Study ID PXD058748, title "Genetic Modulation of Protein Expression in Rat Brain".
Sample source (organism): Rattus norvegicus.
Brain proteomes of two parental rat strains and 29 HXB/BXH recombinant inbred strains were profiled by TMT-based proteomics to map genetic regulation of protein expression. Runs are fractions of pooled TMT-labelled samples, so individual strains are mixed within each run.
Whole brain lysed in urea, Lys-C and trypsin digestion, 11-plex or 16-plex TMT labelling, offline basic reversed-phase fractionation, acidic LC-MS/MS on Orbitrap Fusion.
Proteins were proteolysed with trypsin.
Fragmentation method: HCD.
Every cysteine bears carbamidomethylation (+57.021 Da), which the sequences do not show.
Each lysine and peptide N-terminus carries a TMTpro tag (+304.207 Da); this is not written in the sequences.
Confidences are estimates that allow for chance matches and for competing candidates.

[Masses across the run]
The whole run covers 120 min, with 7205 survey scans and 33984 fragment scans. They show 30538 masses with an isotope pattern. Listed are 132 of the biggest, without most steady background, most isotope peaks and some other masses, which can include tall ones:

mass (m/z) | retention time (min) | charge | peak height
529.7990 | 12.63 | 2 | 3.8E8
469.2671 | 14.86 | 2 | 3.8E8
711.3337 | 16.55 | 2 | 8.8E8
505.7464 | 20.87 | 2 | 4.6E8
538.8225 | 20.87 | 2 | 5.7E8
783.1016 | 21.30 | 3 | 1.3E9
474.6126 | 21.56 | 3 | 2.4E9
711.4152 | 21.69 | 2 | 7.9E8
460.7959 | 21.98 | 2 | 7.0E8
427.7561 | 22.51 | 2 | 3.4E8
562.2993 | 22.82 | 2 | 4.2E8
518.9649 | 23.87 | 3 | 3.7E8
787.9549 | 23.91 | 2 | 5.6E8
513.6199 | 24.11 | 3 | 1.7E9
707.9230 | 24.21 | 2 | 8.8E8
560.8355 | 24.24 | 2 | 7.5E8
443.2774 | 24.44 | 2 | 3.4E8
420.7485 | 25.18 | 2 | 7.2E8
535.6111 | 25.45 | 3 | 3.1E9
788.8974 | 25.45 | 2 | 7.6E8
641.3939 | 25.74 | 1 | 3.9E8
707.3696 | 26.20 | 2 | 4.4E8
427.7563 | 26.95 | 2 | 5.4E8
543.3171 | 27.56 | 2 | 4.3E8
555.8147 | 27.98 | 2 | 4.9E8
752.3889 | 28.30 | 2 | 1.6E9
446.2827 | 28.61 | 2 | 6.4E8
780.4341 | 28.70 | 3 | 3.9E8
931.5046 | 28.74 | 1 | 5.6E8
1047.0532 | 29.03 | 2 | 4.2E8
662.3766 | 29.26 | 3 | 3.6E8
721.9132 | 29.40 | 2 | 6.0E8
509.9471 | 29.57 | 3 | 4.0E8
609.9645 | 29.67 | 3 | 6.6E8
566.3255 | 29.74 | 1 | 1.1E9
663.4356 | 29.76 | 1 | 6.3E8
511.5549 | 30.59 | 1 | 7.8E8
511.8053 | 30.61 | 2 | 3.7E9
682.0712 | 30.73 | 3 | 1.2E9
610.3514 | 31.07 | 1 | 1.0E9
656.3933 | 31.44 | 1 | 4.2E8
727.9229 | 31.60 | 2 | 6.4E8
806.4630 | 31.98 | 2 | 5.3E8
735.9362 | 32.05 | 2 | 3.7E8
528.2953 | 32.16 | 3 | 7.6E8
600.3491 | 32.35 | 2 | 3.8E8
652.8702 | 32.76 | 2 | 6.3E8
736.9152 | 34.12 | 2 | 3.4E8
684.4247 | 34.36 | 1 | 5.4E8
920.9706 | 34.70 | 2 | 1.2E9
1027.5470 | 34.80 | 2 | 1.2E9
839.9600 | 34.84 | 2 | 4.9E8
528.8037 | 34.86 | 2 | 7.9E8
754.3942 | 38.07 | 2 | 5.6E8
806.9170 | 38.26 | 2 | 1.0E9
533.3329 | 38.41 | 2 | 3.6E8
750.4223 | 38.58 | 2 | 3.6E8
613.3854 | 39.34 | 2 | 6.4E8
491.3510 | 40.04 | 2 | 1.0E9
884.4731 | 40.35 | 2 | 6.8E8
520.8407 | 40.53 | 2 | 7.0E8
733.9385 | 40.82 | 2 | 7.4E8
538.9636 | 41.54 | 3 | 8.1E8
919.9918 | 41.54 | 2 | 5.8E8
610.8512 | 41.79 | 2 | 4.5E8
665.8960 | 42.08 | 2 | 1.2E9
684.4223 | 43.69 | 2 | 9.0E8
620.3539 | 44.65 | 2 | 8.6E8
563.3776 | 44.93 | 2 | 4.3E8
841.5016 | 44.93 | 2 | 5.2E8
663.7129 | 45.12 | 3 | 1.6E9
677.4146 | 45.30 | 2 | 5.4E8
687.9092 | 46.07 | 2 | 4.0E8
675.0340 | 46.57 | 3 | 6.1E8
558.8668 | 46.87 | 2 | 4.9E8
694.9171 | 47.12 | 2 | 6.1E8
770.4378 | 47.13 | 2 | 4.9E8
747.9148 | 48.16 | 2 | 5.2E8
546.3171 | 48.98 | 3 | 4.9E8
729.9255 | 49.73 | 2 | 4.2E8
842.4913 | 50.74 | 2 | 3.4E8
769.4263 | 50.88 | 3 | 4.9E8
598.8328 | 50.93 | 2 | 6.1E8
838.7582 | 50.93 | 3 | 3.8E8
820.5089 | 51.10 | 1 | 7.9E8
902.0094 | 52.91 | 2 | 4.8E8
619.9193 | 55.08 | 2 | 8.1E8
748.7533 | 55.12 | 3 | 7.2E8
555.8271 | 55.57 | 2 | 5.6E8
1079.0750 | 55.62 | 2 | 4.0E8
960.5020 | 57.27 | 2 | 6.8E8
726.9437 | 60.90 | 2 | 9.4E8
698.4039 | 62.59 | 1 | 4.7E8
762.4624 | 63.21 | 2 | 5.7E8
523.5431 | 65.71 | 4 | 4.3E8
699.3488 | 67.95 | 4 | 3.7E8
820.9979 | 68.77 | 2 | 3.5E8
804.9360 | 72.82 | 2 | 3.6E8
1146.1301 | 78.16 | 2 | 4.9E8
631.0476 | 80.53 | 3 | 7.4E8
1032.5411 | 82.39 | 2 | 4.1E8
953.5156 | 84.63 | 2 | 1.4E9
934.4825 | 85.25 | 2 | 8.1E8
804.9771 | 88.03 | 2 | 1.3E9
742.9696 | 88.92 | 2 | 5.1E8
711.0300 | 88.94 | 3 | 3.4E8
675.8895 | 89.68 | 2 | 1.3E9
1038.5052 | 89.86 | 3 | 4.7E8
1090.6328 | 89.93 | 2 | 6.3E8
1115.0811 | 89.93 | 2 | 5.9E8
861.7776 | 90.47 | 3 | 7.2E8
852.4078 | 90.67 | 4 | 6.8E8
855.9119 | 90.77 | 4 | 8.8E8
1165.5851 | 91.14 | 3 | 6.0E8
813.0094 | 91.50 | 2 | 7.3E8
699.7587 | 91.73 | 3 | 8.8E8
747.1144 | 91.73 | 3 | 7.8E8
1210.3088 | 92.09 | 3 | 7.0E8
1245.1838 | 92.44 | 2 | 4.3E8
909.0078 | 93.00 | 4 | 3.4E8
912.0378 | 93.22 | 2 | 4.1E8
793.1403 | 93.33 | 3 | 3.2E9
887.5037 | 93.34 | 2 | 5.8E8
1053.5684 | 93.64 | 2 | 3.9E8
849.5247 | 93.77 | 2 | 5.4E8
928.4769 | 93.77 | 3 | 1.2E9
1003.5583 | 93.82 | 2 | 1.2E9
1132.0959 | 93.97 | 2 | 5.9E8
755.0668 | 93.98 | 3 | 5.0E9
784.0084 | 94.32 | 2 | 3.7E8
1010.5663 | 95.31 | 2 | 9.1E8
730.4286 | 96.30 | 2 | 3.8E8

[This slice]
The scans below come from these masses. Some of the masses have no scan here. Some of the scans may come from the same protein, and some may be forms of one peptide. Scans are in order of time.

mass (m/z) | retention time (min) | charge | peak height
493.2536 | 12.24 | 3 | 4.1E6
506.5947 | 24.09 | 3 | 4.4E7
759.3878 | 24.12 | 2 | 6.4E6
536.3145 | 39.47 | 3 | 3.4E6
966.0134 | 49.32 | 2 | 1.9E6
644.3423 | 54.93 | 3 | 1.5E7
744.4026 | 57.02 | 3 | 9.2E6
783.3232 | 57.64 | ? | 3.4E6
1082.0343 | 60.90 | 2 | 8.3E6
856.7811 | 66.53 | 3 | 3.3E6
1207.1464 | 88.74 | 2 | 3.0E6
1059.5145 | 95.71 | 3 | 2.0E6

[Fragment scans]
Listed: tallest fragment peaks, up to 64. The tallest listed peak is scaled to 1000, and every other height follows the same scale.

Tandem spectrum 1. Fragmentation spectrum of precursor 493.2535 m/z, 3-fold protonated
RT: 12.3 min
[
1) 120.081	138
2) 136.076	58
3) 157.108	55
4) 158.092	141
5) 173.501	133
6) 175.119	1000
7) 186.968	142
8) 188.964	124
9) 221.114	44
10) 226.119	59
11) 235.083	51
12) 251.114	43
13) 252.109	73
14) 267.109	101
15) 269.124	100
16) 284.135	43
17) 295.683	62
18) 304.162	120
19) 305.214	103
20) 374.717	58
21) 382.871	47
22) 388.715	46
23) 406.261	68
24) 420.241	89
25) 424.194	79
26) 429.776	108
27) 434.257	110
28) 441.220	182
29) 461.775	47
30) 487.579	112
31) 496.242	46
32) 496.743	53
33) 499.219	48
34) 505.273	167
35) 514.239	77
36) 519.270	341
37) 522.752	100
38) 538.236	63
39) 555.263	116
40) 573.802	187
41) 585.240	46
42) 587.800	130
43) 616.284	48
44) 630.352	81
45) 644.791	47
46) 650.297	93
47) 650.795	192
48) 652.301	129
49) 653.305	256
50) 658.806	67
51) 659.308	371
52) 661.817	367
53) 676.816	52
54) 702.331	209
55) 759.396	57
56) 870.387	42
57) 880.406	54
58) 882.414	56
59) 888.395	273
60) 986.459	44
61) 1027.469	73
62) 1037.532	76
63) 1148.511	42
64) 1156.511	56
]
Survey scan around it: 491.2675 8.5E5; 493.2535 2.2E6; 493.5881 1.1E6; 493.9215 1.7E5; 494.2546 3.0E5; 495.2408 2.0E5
Sequences that fit:
1) ERGEFNHER | firm
Fragment ions: 175.119 y1+; 304.162 y2+; 441.220 y3+; 221.114 y3++; 555.263 y4+; 702.331 y5+; 888.395 y7+; 522.752 y8++; 434.257 b1+; 295.683 b2++; 388.715 b4++; 1037.532 b6+; 519.270 b6++; 587.800 b7++; 157.108 y1-H2O+; 158.092 y1-NH3+; 424.194 y3-NH3+; 538.236 y4-NH3+; 870.387 y7-H2O+; 1027.469 y8-NH3+; 514.239 y8-NH3++; 630.352 b3-NH3+; 759.396 b4-NH3+; 406.261 a1+; 487.579 precursor-NH3+++; 252.109 internal-NH; 267.109 internal-HE; 120.081 F immonium; 305.214 whole tag

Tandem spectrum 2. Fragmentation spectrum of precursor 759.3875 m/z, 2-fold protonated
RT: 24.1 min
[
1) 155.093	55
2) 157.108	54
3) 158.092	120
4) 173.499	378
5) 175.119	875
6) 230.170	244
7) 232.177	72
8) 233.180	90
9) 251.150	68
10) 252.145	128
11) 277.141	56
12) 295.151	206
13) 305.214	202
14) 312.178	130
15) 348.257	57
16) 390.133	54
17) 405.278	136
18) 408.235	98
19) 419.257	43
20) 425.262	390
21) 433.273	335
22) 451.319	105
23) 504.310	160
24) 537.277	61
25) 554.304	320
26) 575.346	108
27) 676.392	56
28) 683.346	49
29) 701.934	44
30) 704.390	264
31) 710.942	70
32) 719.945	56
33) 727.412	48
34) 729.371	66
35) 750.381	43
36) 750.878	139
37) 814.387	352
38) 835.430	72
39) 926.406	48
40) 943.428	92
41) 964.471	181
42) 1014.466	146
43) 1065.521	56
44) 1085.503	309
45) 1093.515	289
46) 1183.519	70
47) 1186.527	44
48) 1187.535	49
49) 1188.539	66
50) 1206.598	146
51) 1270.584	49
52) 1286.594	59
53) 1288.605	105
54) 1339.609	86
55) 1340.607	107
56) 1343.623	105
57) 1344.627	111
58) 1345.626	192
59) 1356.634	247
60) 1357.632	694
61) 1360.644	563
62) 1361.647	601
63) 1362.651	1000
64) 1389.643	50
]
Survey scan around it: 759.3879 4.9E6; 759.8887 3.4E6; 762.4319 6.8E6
Sequences that fit:
1) QAAEMEELHR | firm
Fragment ions: 175.119 y1+; 312.178 y2+; 425.262 y3+; 554.304 y4+; 683.346 y5+; 814.387 y6+; 943.428 y7+; 1014.466 y8+; 1085.503 y9+; 433.273 b1+; 504.310 b2+; 575.346 b3+; 704.390 b4+; 835.430 b5+; 964.471 b6+; 1093.515 b7+; 1206.598 b8+; 157.108 y1-H2O+; 158.092 y1-NH3+; 295.151 y2-NH3+; 408.235 y3-NH3+; 537.277 y4-NH3+; 926.406 y7-NH3+; 405.278 a1+; 676.392 a4+; 1065.521 a7+; 750.381 precursor-H2O++; 750.878 precursor-NH3++; 251.150 internal-LH; 390.133 internal-EME; 305.214 whole tag

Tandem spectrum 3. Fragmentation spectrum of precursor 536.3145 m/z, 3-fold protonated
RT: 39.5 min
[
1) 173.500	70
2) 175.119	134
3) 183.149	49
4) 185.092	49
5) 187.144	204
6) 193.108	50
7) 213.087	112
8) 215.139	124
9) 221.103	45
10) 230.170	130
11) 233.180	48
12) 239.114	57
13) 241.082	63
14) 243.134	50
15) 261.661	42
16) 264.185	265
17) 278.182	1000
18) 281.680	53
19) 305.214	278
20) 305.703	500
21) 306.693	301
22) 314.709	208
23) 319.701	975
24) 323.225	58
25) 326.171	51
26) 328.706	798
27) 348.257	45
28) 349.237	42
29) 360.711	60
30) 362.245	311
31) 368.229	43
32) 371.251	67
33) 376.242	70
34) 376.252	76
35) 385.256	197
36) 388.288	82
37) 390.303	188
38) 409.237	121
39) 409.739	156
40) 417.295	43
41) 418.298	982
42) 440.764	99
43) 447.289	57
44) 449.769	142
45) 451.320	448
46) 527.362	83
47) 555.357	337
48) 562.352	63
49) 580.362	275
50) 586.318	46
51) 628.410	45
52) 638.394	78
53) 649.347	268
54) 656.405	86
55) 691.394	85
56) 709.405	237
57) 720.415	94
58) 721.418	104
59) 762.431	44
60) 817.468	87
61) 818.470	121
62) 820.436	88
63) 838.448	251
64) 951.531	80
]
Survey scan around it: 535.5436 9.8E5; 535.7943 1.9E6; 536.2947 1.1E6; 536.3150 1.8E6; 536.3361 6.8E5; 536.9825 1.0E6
Sequences that fit:
1) LHTLEEEK | firm
Fragment ions: 451.320 y1+; 580.362 y2+; 709.405 y3+; 838.448 y4+; 951.531 y5+; 418.298 b1+; 555.357 b2+; 278.182 b2++; 656.405 b3+; 328.706 b3++; 449.769 b5++; 562.352 y2-H2O+; 281.680 y2-H2O++; 691.394 y3-H2O+; 820.436 y4-H2O+; 586.318 y7-H2O++; 638.394 b3-H2O+; 319.701 b3-H2O++; 376.242 b4-H2O++; 440.764 b5-H2O++; 390.303 a1+; 527.362 a2+; 628.410 a3+; 187.144 internal-TL-CO; 215.139 internal-TL; 221.103 internal-HT-H2O; 239.114 internal-HT; 243.134 internal-LE; 305.214 whole tag

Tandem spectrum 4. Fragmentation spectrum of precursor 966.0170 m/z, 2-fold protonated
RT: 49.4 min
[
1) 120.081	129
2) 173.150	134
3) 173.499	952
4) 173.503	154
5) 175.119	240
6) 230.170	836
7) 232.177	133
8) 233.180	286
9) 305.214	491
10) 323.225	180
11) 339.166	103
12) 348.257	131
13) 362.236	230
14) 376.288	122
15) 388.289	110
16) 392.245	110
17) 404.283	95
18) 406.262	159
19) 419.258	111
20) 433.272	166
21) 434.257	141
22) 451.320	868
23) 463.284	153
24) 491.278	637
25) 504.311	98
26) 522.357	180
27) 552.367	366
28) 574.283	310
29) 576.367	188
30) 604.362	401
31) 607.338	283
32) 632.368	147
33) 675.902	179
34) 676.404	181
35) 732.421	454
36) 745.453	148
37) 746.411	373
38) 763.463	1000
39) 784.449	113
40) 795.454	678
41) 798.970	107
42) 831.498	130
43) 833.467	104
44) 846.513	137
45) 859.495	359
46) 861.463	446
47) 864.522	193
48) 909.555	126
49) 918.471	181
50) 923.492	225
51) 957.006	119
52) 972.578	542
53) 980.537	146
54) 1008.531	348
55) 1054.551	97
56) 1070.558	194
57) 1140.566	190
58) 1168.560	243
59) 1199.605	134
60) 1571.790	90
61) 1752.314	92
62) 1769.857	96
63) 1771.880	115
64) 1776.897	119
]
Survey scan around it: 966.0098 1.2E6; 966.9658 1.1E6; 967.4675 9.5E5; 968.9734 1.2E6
Sequences that fit:
1) GEIQEFCPNTK | firm
Fragment ions: 451.320 y1+; 552.367 y2+; 763.463 y4+; 923.492 y5+; 1070.558 y6+; 1199.605 y7+; 362.236 b1+; 491.278 b2+; 604.362 b3+; 732.421 b4+; 861.463 b5+; 1008.531 b6+; 1168.560 b7+; 745.453 y4-H2O+; 463.284 a2+; 576.367 a3+; 833.467 a5+; 980.537 a6+; 1140.566 a7+; 957.006 precursor-H2O++; 120.081 F immonium; 305.214 whole tag

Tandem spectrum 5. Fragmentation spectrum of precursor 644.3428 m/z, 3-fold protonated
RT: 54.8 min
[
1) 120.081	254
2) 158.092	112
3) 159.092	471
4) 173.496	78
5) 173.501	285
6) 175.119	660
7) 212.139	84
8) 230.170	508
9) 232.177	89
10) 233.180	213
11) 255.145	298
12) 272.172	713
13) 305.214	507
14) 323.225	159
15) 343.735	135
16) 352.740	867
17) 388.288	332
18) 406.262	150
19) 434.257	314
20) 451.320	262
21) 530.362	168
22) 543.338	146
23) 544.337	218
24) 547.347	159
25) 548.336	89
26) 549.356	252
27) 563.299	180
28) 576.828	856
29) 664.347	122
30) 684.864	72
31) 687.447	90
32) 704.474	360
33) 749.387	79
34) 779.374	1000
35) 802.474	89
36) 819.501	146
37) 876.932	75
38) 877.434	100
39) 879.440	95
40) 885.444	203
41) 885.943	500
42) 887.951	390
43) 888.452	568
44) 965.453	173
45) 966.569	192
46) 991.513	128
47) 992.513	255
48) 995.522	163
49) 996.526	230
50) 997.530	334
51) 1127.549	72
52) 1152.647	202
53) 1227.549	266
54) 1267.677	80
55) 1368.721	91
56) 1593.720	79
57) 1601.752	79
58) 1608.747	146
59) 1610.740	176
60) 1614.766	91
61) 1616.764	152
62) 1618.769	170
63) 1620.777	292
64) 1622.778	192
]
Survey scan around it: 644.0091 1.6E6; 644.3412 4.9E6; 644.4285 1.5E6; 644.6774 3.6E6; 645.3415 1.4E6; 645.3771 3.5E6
Sequences that fit:
1) EETDWFDKPR | firm
Fragment ions: 175.119 y1+; 272.172 y2+; 704.474 y3+; 352.740 y3++; 819.501 y4+; 966.569 y5+; 1152.647 y6+; 576.828 y6++; 1267.677 y7+; 1368.721 y8+; 684.864 y8++; 749.387 y9++; 434.257 b1+; 563.299 b2+; 664.347 b3+; 779.374 b4+; 965.453 b5+; 1227.549 b7+; 158.092 y1-NH3+; 255.145 y2-NH3+; 687.447 y3-NH3+; 802.474 y4-NH3+; 406.262 a1+; 530.362 internal-KP; 548.336 internal-DK; 120.081 F immonium; 159.092 W immonium; 305.214 whole tag

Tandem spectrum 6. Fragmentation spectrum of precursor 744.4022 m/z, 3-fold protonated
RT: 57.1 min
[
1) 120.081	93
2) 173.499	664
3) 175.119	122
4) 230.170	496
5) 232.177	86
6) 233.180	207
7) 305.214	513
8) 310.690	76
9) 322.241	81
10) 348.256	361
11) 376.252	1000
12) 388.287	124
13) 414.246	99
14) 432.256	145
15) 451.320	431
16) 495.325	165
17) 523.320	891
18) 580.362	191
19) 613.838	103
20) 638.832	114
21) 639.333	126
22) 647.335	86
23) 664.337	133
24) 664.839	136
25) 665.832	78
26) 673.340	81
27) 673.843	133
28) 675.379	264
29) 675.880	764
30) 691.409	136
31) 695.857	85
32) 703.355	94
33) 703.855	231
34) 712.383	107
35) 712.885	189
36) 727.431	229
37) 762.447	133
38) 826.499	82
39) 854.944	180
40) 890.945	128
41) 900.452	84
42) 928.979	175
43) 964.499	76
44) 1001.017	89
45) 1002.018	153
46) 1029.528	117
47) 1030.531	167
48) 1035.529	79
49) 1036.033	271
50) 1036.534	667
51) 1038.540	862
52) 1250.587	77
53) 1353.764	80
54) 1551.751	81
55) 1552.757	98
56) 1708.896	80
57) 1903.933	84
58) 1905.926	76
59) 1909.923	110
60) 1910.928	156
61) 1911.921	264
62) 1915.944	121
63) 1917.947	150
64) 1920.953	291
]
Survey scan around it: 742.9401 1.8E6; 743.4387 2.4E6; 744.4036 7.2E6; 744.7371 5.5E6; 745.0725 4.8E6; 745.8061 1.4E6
Sequences that fit:
1) AFPAANERDEVFEK | firm
Fragment ions: 451.320 y1+; 580.362 y2+; 727.431 y3+; 826.499 y4+; 613.838 y7++; 1708.896 y12+; 854.944 y12++; 376.252 b1+; 523.320 b2+; 691.409 b4+; 762.447 b5+; 638.832 b9++; 703.355 b10++; 890.945 b13++; 348.256 a1+; 495.325 a2+; 120.081 F immonium; 305.214 whole tag; 639.333 b9++ 13C

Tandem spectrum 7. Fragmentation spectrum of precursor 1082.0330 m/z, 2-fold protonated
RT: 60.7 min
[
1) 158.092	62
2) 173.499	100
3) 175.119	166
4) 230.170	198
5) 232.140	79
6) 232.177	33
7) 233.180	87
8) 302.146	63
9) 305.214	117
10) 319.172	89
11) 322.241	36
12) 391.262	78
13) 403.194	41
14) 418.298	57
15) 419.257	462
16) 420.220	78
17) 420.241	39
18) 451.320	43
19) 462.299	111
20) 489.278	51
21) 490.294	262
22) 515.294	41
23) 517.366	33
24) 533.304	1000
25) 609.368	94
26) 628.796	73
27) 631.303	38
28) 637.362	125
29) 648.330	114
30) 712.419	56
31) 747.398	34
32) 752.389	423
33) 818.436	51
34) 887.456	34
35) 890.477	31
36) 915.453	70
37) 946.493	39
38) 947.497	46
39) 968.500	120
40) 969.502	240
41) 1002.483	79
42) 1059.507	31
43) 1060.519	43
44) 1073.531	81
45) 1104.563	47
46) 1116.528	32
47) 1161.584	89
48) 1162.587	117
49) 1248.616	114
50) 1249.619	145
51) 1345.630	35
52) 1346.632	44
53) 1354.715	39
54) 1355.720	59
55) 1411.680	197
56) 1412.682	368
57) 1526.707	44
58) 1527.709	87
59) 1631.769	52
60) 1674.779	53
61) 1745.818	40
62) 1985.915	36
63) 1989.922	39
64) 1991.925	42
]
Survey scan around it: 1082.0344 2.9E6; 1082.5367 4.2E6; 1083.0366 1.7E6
Sequences that fit:
1) NAFDYSGGTGAAVDLTSGR | firm
Fragment ions: 175.119 y1+; 232.140 y2+; 319.172 y3+; 420.220 y4+; 533.304 y5+; 648.330 y6+; 747.398 y7+; 818.436 y8+; 946.493 y10+; 1104.563 y12+; 1161.584 y13+; 1248.616 y14+; 1411.680 y15+; 1526.707 y16+; 419.257 b1+; 490.294 b2+; 637.362 b3+; 752.389 b4+; 915.453 b5+; 1002.483 b6+; 1059.507 b7+; 1116.528 b8+; 1345.630 b11+; 158.092 y1-NH3+; 302.146 y3-NH3+; 403.194 y4-NH3+; 515.294 y5-H2O+; 631.303 y6-NH3+; 391.262 a1+; 462.299 a2+; 609.368 a3+; 887.456 a5+; 1073.531 precursor-NH3++; 305.214 whole tag; 947.497 y10+ 13C; 1162.587 y13+ 13C; 1249.619 y14+ 13C; 1346.632 b11+ 13C

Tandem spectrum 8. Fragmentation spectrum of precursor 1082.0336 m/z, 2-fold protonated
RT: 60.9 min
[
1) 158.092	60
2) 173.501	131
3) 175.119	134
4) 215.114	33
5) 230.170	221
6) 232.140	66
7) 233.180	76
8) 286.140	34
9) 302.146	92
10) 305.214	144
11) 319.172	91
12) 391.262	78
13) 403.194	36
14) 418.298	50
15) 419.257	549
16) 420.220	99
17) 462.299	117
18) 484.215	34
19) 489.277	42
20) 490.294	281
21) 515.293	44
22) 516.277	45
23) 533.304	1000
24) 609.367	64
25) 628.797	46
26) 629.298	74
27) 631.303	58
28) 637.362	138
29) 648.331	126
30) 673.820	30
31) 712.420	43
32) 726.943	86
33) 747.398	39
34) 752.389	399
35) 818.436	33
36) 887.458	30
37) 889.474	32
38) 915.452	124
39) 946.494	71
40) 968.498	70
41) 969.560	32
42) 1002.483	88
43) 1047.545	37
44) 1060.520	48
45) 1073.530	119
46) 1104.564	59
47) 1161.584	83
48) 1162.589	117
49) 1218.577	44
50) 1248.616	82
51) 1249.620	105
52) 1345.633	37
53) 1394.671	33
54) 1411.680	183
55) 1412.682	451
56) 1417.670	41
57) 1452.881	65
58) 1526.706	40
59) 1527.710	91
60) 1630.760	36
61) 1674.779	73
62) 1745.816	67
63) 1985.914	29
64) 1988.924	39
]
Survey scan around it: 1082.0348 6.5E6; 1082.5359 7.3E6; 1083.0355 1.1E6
The same precursor as scan 7 and at about the same time. The peaks in common include that scan's y7+, y8+, y10+, y12+, y13+, y14+, y15+ and y16+.
Sequences that fit:
1) NAFDYSGGTGAAVDLTSGR | firm
Fragment ions: 175.119 y1+; 232.140 y2+; 319.172 y3+; 420.220 y4+; 533.304 y5+; 648.331 y6+; 747.398 y7+; 818.436 y8+; 889.474 y9+; 946.494 y10+; 1047.545 y11+; 1104.564 y12+; 1161.584 y13+; 1248.616 y14+; 1411.680 y15+; 1526.706 y16+; 419.257 b1+; 490.294 b2+; 637.362 b3+; 752.389 b4+; 915.452 b5+; 1002.483 b6+; 1345.633 b11+; 1630.760 b14+; 158.092 y1-NH3+; 215.114 y2-NH3+; 302.146 y3-NH3+; 403.194 y4-NH3+; 515.293 y5-H2O+; 516.277 y5-NH3+; 631.303 y6-NH3+; 391.262 a1+; 462.299 a2+; 609.367 a3+; 887.458 a5+; 1073.530 precursor-NH3++; 286.140 internal-AVD; 305.214 whole tag; 1162.589 y13+ 13C; 1249.620 y14+ 13C

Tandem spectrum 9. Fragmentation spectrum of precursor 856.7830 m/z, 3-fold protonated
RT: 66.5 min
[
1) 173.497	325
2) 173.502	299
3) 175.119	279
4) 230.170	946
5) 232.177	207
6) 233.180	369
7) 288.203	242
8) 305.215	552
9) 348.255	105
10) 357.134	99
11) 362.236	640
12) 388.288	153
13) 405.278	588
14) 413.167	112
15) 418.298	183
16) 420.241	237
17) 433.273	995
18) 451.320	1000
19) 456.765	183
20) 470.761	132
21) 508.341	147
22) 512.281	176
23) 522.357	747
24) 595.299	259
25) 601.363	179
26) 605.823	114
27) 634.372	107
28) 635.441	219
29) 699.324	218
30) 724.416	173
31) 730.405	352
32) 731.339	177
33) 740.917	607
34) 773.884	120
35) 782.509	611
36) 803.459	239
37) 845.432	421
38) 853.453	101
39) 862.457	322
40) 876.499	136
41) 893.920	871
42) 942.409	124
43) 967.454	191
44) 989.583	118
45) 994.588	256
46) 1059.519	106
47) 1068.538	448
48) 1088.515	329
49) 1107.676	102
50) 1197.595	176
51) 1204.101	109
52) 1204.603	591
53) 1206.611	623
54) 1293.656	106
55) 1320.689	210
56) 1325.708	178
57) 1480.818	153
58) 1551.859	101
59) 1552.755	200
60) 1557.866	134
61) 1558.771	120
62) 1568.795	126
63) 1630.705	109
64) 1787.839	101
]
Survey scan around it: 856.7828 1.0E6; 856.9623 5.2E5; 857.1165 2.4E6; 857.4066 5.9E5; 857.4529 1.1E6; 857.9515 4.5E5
Sequences that fit:
1) GAPAEDQDCGRLPDFIAK | firm
Fragment ions: 451.320 y1+; 522.357 y2+; 635.441 y3+; 782.509 y4+; 994.588 y6+; 1107.676 y7+; 1480.818 y10+; 740.917 y10++; 862.457 y12++; 1068.538 y16++; 362.236 b1+; 433.273 b2+; 601.363 b4+; 730.405 b5+; 845.432 b6+; 1088.515 b8+; 731.339 b11++; 893.920 b14++; 967.454 b15++; 1059.519 b17++; 853.453 y12-H2O++; 405.278 a2+; 413.167 internal-PAED; 305.215 whole tag

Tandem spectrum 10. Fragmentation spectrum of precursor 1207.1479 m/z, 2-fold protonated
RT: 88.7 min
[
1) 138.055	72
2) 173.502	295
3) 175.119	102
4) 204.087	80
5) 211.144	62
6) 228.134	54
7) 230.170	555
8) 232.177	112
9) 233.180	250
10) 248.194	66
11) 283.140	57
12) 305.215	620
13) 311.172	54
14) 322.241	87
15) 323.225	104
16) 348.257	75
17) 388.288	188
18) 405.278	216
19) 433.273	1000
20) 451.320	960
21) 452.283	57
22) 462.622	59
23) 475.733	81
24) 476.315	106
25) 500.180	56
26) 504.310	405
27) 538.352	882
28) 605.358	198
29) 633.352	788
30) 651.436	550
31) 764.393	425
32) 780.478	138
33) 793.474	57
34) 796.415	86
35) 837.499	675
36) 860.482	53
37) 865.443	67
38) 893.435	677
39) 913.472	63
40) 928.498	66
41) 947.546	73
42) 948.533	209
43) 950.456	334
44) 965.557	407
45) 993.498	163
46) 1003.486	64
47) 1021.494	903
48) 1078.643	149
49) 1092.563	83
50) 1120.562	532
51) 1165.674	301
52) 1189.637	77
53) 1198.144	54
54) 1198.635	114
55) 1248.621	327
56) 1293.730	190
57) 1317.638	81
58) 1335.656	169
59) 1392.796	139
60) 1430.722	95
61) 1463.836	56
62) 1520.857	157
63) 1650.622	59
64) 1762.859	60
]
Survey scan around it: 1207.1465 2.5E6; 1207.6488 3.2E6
Sequences that fit:
1) QAEMEGAVQSIQGELSK | firm
Fragment ions: 451.320 y1+; 538.352 y2+; 651.436 y3+; 780.478 y4+; 837.499 y5+; 965.557 y6+; 1078.643 y7+; 1165.674 y8+; 1293.730 y9+; 1392.796 y10+; 1463.836 y11+; 1520.857 y12+; 433.273 b1+; 504.310 b2+; 633.352 b3+; 764.393 b4+; 893.435 b5+; 950.456 b6+; 1021.494 b7+; 1120.562 b8+; 1248.621 b9+; 1335.656 b10+; 1762.859 b14+; 947.546 y6-H2O+; 948.533 y6-NH3+; 1003.486 b7-H2O+; 1317.638 b10-H2O+; 1430.722 b11-H2O+; 405.278 a1+; 476.315 a2+; 605.358 a3+; 865.443 a5+; 993.498 a7+; 1092.563 a8+; 1198.144 precursor-H2O++; 1198.635 precursor-NH3++; 228.134 internal-VQ; 305.215 whole tag

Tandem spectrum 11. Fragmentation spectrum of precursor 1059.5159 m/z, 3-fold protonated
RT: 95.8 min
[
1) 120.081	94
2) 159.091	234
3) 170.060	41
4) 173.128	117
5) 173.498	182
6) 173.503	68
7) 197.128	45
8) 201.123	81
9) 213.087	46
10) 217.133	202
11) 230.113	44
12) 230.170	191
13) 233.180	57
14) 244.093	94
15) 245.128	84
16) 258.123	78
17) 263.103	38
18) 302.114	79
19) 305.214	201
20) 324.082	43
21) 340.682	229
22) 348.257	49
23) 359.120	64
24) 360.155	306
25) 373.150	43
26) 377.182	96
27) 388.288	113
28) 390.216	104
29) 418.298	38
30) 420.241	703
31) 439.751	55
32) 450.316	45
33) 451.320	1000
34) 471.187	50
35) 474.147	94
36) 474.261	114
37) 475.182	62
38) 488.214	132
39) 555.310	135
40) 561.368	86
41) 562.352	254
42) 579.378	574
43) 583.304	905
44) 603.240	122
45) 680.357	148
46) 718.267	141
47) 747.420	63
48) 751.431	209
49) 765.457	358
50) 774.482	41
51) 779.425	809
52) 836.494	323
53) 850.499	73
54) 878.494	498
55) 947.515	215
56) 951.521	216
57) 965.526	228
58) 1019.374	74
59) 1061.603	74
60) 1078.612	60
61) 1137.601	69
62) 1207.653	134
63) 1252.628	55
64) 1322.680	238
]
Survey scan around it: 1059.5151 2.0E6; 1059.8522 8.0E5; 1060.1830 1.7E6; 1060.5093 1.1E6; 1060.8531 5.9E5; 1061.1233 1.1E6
Sequences that fit:
1) DYPVVSIEDPFDQDDWDAWQK | firm
Fragment ions: 451.320 y1+; 579.378 y2+; 765.457 y3+; 836.494 y4+; 951.521 y5+; 1137.601 y6+; 1252.628 y7+; 420.241 b1+; 583.304 b2+; 680.357 b3+; 779.425 b4+; 878.494 b5+; 965.526 b6+; 1078.612 b7+; 1207.653 b8+; 1322.680 b9+; 561.368 y2-H2O+; 562.352 y2-NH3+; 947.515 b6-H2O+; 555.310 a2+; 751.431 a4+; 850.499 a5+; 173.128 internal-SI-CO; 197.128 internal-PV; 201.123 internal-SI; 213.087 internal-DP; 217.133 internal-PF-CO; 244.093 internal-DQ; 245.128 internal-PF; 258.123 internal-AW; 263.103 internal-FD; 302.114 internal-DW; 359.120 internal-DQD; 360.155 internal-DPF; 373.150 internal-WDA; 474.147 internal-DQDD; 475.182 internal-DPFD; 488.214 internal-PFDQ; 603.240 internal-PFDQD; 718.267 internal-PFDQDD; 120.081 F immonium; 159.091 W immonium; 305.214 whole tag

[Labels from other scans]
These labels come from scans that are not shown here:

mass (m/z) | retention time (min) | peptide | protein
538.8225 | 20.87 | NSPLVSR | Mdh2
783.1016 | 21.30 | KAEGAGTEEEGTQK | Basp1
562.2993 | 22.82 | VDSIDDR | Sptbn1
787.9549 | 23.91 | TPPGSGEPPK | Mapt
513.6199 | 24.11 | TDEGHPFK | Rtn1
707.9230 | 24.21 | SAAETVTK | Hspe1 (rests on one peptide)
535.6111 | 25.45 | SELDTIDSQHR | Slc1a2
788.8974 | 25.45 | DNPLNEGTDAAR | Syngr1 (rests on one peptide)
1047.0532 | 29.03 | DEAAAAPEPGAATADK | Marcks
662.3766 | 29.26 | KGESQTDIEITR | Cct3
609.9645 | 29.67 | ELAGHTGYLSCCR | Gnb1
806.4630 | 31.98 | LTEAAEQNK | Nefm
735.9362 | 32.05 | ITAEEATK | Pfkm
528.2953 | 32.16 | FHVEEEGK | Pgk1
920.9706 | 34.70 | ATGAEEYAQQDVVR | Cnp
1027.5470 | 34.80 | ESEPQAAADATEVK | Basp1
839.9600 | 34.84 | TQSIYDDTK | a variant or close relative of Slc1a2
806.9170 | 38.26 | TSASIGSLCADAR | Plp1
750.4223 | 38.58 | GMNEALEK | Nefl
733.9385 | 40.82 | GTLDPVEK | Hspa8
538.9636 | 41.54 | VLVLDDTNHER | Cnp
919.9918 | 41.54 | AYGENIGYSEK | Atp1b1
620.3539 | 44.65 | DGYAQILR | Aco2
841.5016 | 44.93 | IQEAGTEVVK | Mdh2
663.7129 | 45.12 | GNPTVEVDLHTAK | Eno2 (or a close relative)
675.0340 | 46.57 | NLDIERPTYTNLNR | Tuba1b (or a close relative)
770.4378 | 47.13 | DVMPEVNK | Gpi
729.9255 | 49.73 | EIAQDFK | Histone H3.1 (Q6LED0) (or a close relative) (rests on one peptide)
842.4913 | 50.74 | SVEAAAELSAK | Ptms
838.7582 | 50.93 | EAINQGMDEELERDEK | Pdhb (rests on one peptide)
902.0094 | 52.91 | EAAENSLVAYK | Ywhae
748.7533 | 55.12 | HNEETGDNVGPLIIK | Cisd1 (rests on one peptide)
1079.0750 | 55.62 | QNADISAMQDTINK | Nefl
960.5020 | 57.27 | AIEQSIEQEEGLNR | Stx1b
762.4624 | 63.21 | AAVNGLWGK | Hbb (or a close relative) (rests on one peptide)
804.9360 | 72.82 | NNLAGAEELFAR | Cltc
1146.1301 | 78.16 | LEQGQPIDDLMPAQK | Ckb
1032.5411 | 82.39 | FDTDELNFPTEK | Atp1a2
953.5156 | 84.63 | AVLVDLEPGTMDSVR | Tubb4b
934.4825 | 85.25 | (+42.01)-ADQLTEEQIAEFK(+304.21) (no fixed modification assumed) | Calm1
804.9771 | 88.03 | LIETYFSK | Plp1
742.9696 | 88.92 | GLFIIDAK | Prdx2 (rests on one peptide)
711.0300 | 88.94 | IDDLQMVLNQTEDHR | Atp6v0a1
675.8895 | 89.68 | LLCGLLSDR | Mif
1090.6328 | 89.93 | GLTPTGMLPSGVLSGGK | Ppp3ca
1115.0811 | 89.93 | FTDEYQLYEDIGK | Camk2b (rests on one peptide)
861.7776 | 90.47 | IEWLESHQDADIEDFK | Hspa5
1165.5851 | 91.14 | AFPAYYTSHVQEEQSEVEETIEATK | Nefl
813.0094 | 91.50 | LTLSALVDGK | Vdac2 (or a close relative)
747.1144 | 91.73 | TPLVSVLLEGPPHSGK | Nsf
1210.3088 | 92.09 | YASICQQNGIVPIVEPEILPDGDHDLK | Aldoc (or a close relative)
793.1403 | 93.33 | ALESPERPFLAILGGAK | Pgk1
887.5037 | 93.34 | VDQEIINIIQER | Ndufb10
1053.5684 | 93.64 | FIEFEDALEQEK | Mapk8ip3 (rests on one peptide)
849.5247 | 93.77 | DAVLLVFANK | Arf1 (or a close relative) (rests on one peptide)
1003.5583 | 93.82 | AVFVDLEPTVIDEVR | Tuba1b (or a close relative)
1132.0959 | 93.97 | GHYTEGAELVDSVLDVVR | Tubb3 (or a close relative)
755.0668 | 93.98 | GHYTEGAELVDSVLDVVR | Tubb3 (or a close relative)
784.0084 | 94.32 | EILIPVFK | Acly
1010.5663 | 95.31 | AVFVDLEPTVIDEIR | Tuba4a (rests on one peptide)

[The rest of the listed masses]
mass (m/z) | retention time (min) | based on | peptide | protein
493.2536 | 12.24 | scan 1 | ERGEFNHER | Atp1b1
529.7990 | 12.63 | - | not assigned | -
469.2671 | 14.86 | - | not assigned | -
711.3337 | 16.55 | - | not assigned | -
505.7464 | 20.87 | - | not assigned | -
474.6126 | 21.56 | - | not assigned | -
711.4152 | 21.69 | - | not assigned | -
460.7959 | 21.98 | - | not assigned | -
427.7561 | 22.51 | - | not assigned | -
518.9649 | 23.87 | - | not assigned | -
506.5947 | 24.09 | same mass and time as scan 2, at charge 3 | QAAEMEELHR | Pclo (or a close relative)
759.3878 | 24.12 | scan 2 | QAAEMEELHR | Pclo (or a close relative)
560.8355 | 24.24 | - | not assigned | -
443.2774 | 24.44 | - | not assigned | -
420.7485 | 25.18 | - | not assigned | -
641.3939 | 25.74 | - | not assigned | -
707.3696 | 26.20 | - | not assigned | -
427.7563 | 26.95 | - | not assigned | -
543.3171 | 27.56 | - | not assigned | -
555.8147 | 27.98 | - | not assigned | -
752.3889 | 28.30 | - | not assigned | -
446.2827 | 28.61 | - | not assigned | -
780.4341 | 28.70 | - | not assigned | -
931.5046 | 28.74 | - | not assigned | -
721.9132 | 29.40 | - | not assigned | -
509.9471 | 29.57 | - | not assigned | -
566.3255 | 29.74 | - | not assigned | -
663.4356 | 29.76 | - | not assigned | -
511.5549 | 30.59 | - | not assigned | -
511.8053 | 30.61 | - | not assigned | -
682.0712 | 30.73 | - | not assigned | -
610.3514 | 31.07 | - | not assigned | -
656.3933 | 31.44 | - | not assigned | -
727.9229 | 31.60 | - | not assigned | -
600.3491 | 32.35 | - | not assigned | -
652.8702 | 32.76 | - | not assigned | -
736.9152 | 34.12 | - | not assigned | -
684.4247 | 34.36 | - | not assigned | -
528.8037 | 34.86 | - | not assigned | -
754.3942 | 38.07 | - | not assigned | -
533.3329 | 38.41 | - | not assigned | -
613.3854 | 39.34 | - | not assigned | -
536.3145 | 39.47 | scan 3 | LHTLEEEK | Smc3
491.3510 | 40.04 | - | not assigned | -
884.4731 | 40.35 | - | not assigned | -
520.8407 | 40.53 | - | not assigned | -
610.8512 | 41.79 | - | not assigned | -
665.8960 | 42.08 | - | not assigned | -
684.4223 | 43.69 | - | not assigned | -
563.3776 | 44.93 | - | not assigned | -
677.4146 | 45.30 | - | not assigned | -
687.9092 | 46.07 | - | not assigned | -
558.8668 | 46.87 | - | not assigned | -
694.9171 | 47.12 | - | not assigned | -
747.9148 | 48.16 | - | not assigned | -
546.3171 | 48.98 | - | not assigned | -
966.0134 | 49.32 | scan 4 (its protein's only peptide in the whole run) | GEIQEFCPNTK | Rnd3 (rests on one peptide)
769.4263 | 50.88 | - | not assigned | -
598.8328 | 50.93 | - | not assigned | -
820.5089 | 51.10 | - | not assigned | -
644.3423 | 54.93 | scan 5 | EETDWFDKPR | Pclo (or a close relative)
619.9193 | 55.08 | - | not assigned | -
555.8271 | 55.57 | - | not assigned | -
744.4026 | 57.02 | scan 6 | AFPAANERDEVFEK | Pclo
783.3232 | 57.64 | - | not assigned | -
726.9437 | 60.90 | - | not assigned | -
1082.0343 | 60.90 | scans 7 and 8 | NAFDYSGGTGAAVDLTSGR | Pclo
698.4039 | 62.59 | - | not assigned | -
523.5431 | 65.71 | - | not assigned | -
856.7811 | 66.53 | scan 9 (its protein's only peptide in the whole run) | GAPAEDQDCGRLPDFIAK | Sort1 (rests on one peptide)
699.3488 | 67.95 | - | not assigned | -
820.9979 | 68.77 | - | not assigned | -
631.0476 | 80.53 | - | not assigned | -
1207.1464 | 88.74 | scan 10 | QAEMEGAVQSIQGELSK | Cavin1
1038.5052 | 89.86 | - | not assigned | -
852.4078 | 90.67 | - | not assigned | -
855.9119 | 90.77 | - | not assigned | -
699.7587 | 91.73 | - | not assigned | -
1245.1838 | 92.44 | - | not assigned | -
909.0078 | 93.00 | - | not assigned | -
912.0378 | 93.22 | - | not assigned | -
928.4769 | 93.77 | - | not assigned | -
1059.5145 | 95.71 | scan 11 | DYPVVSIEDPFDQDDWDAWQK | Eno1
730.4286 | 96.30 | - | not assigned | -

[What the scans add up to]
- Scans 2, 5, 6, 7 and 8: 4 peptides of Protein piccolo (Pclo, Q9JKS6). These scans cover residues 1791-1800, 1877-1890, 2956-2974 and 4386-4395 of its 5085 residues. 2 of the peptides could also come from a close relative.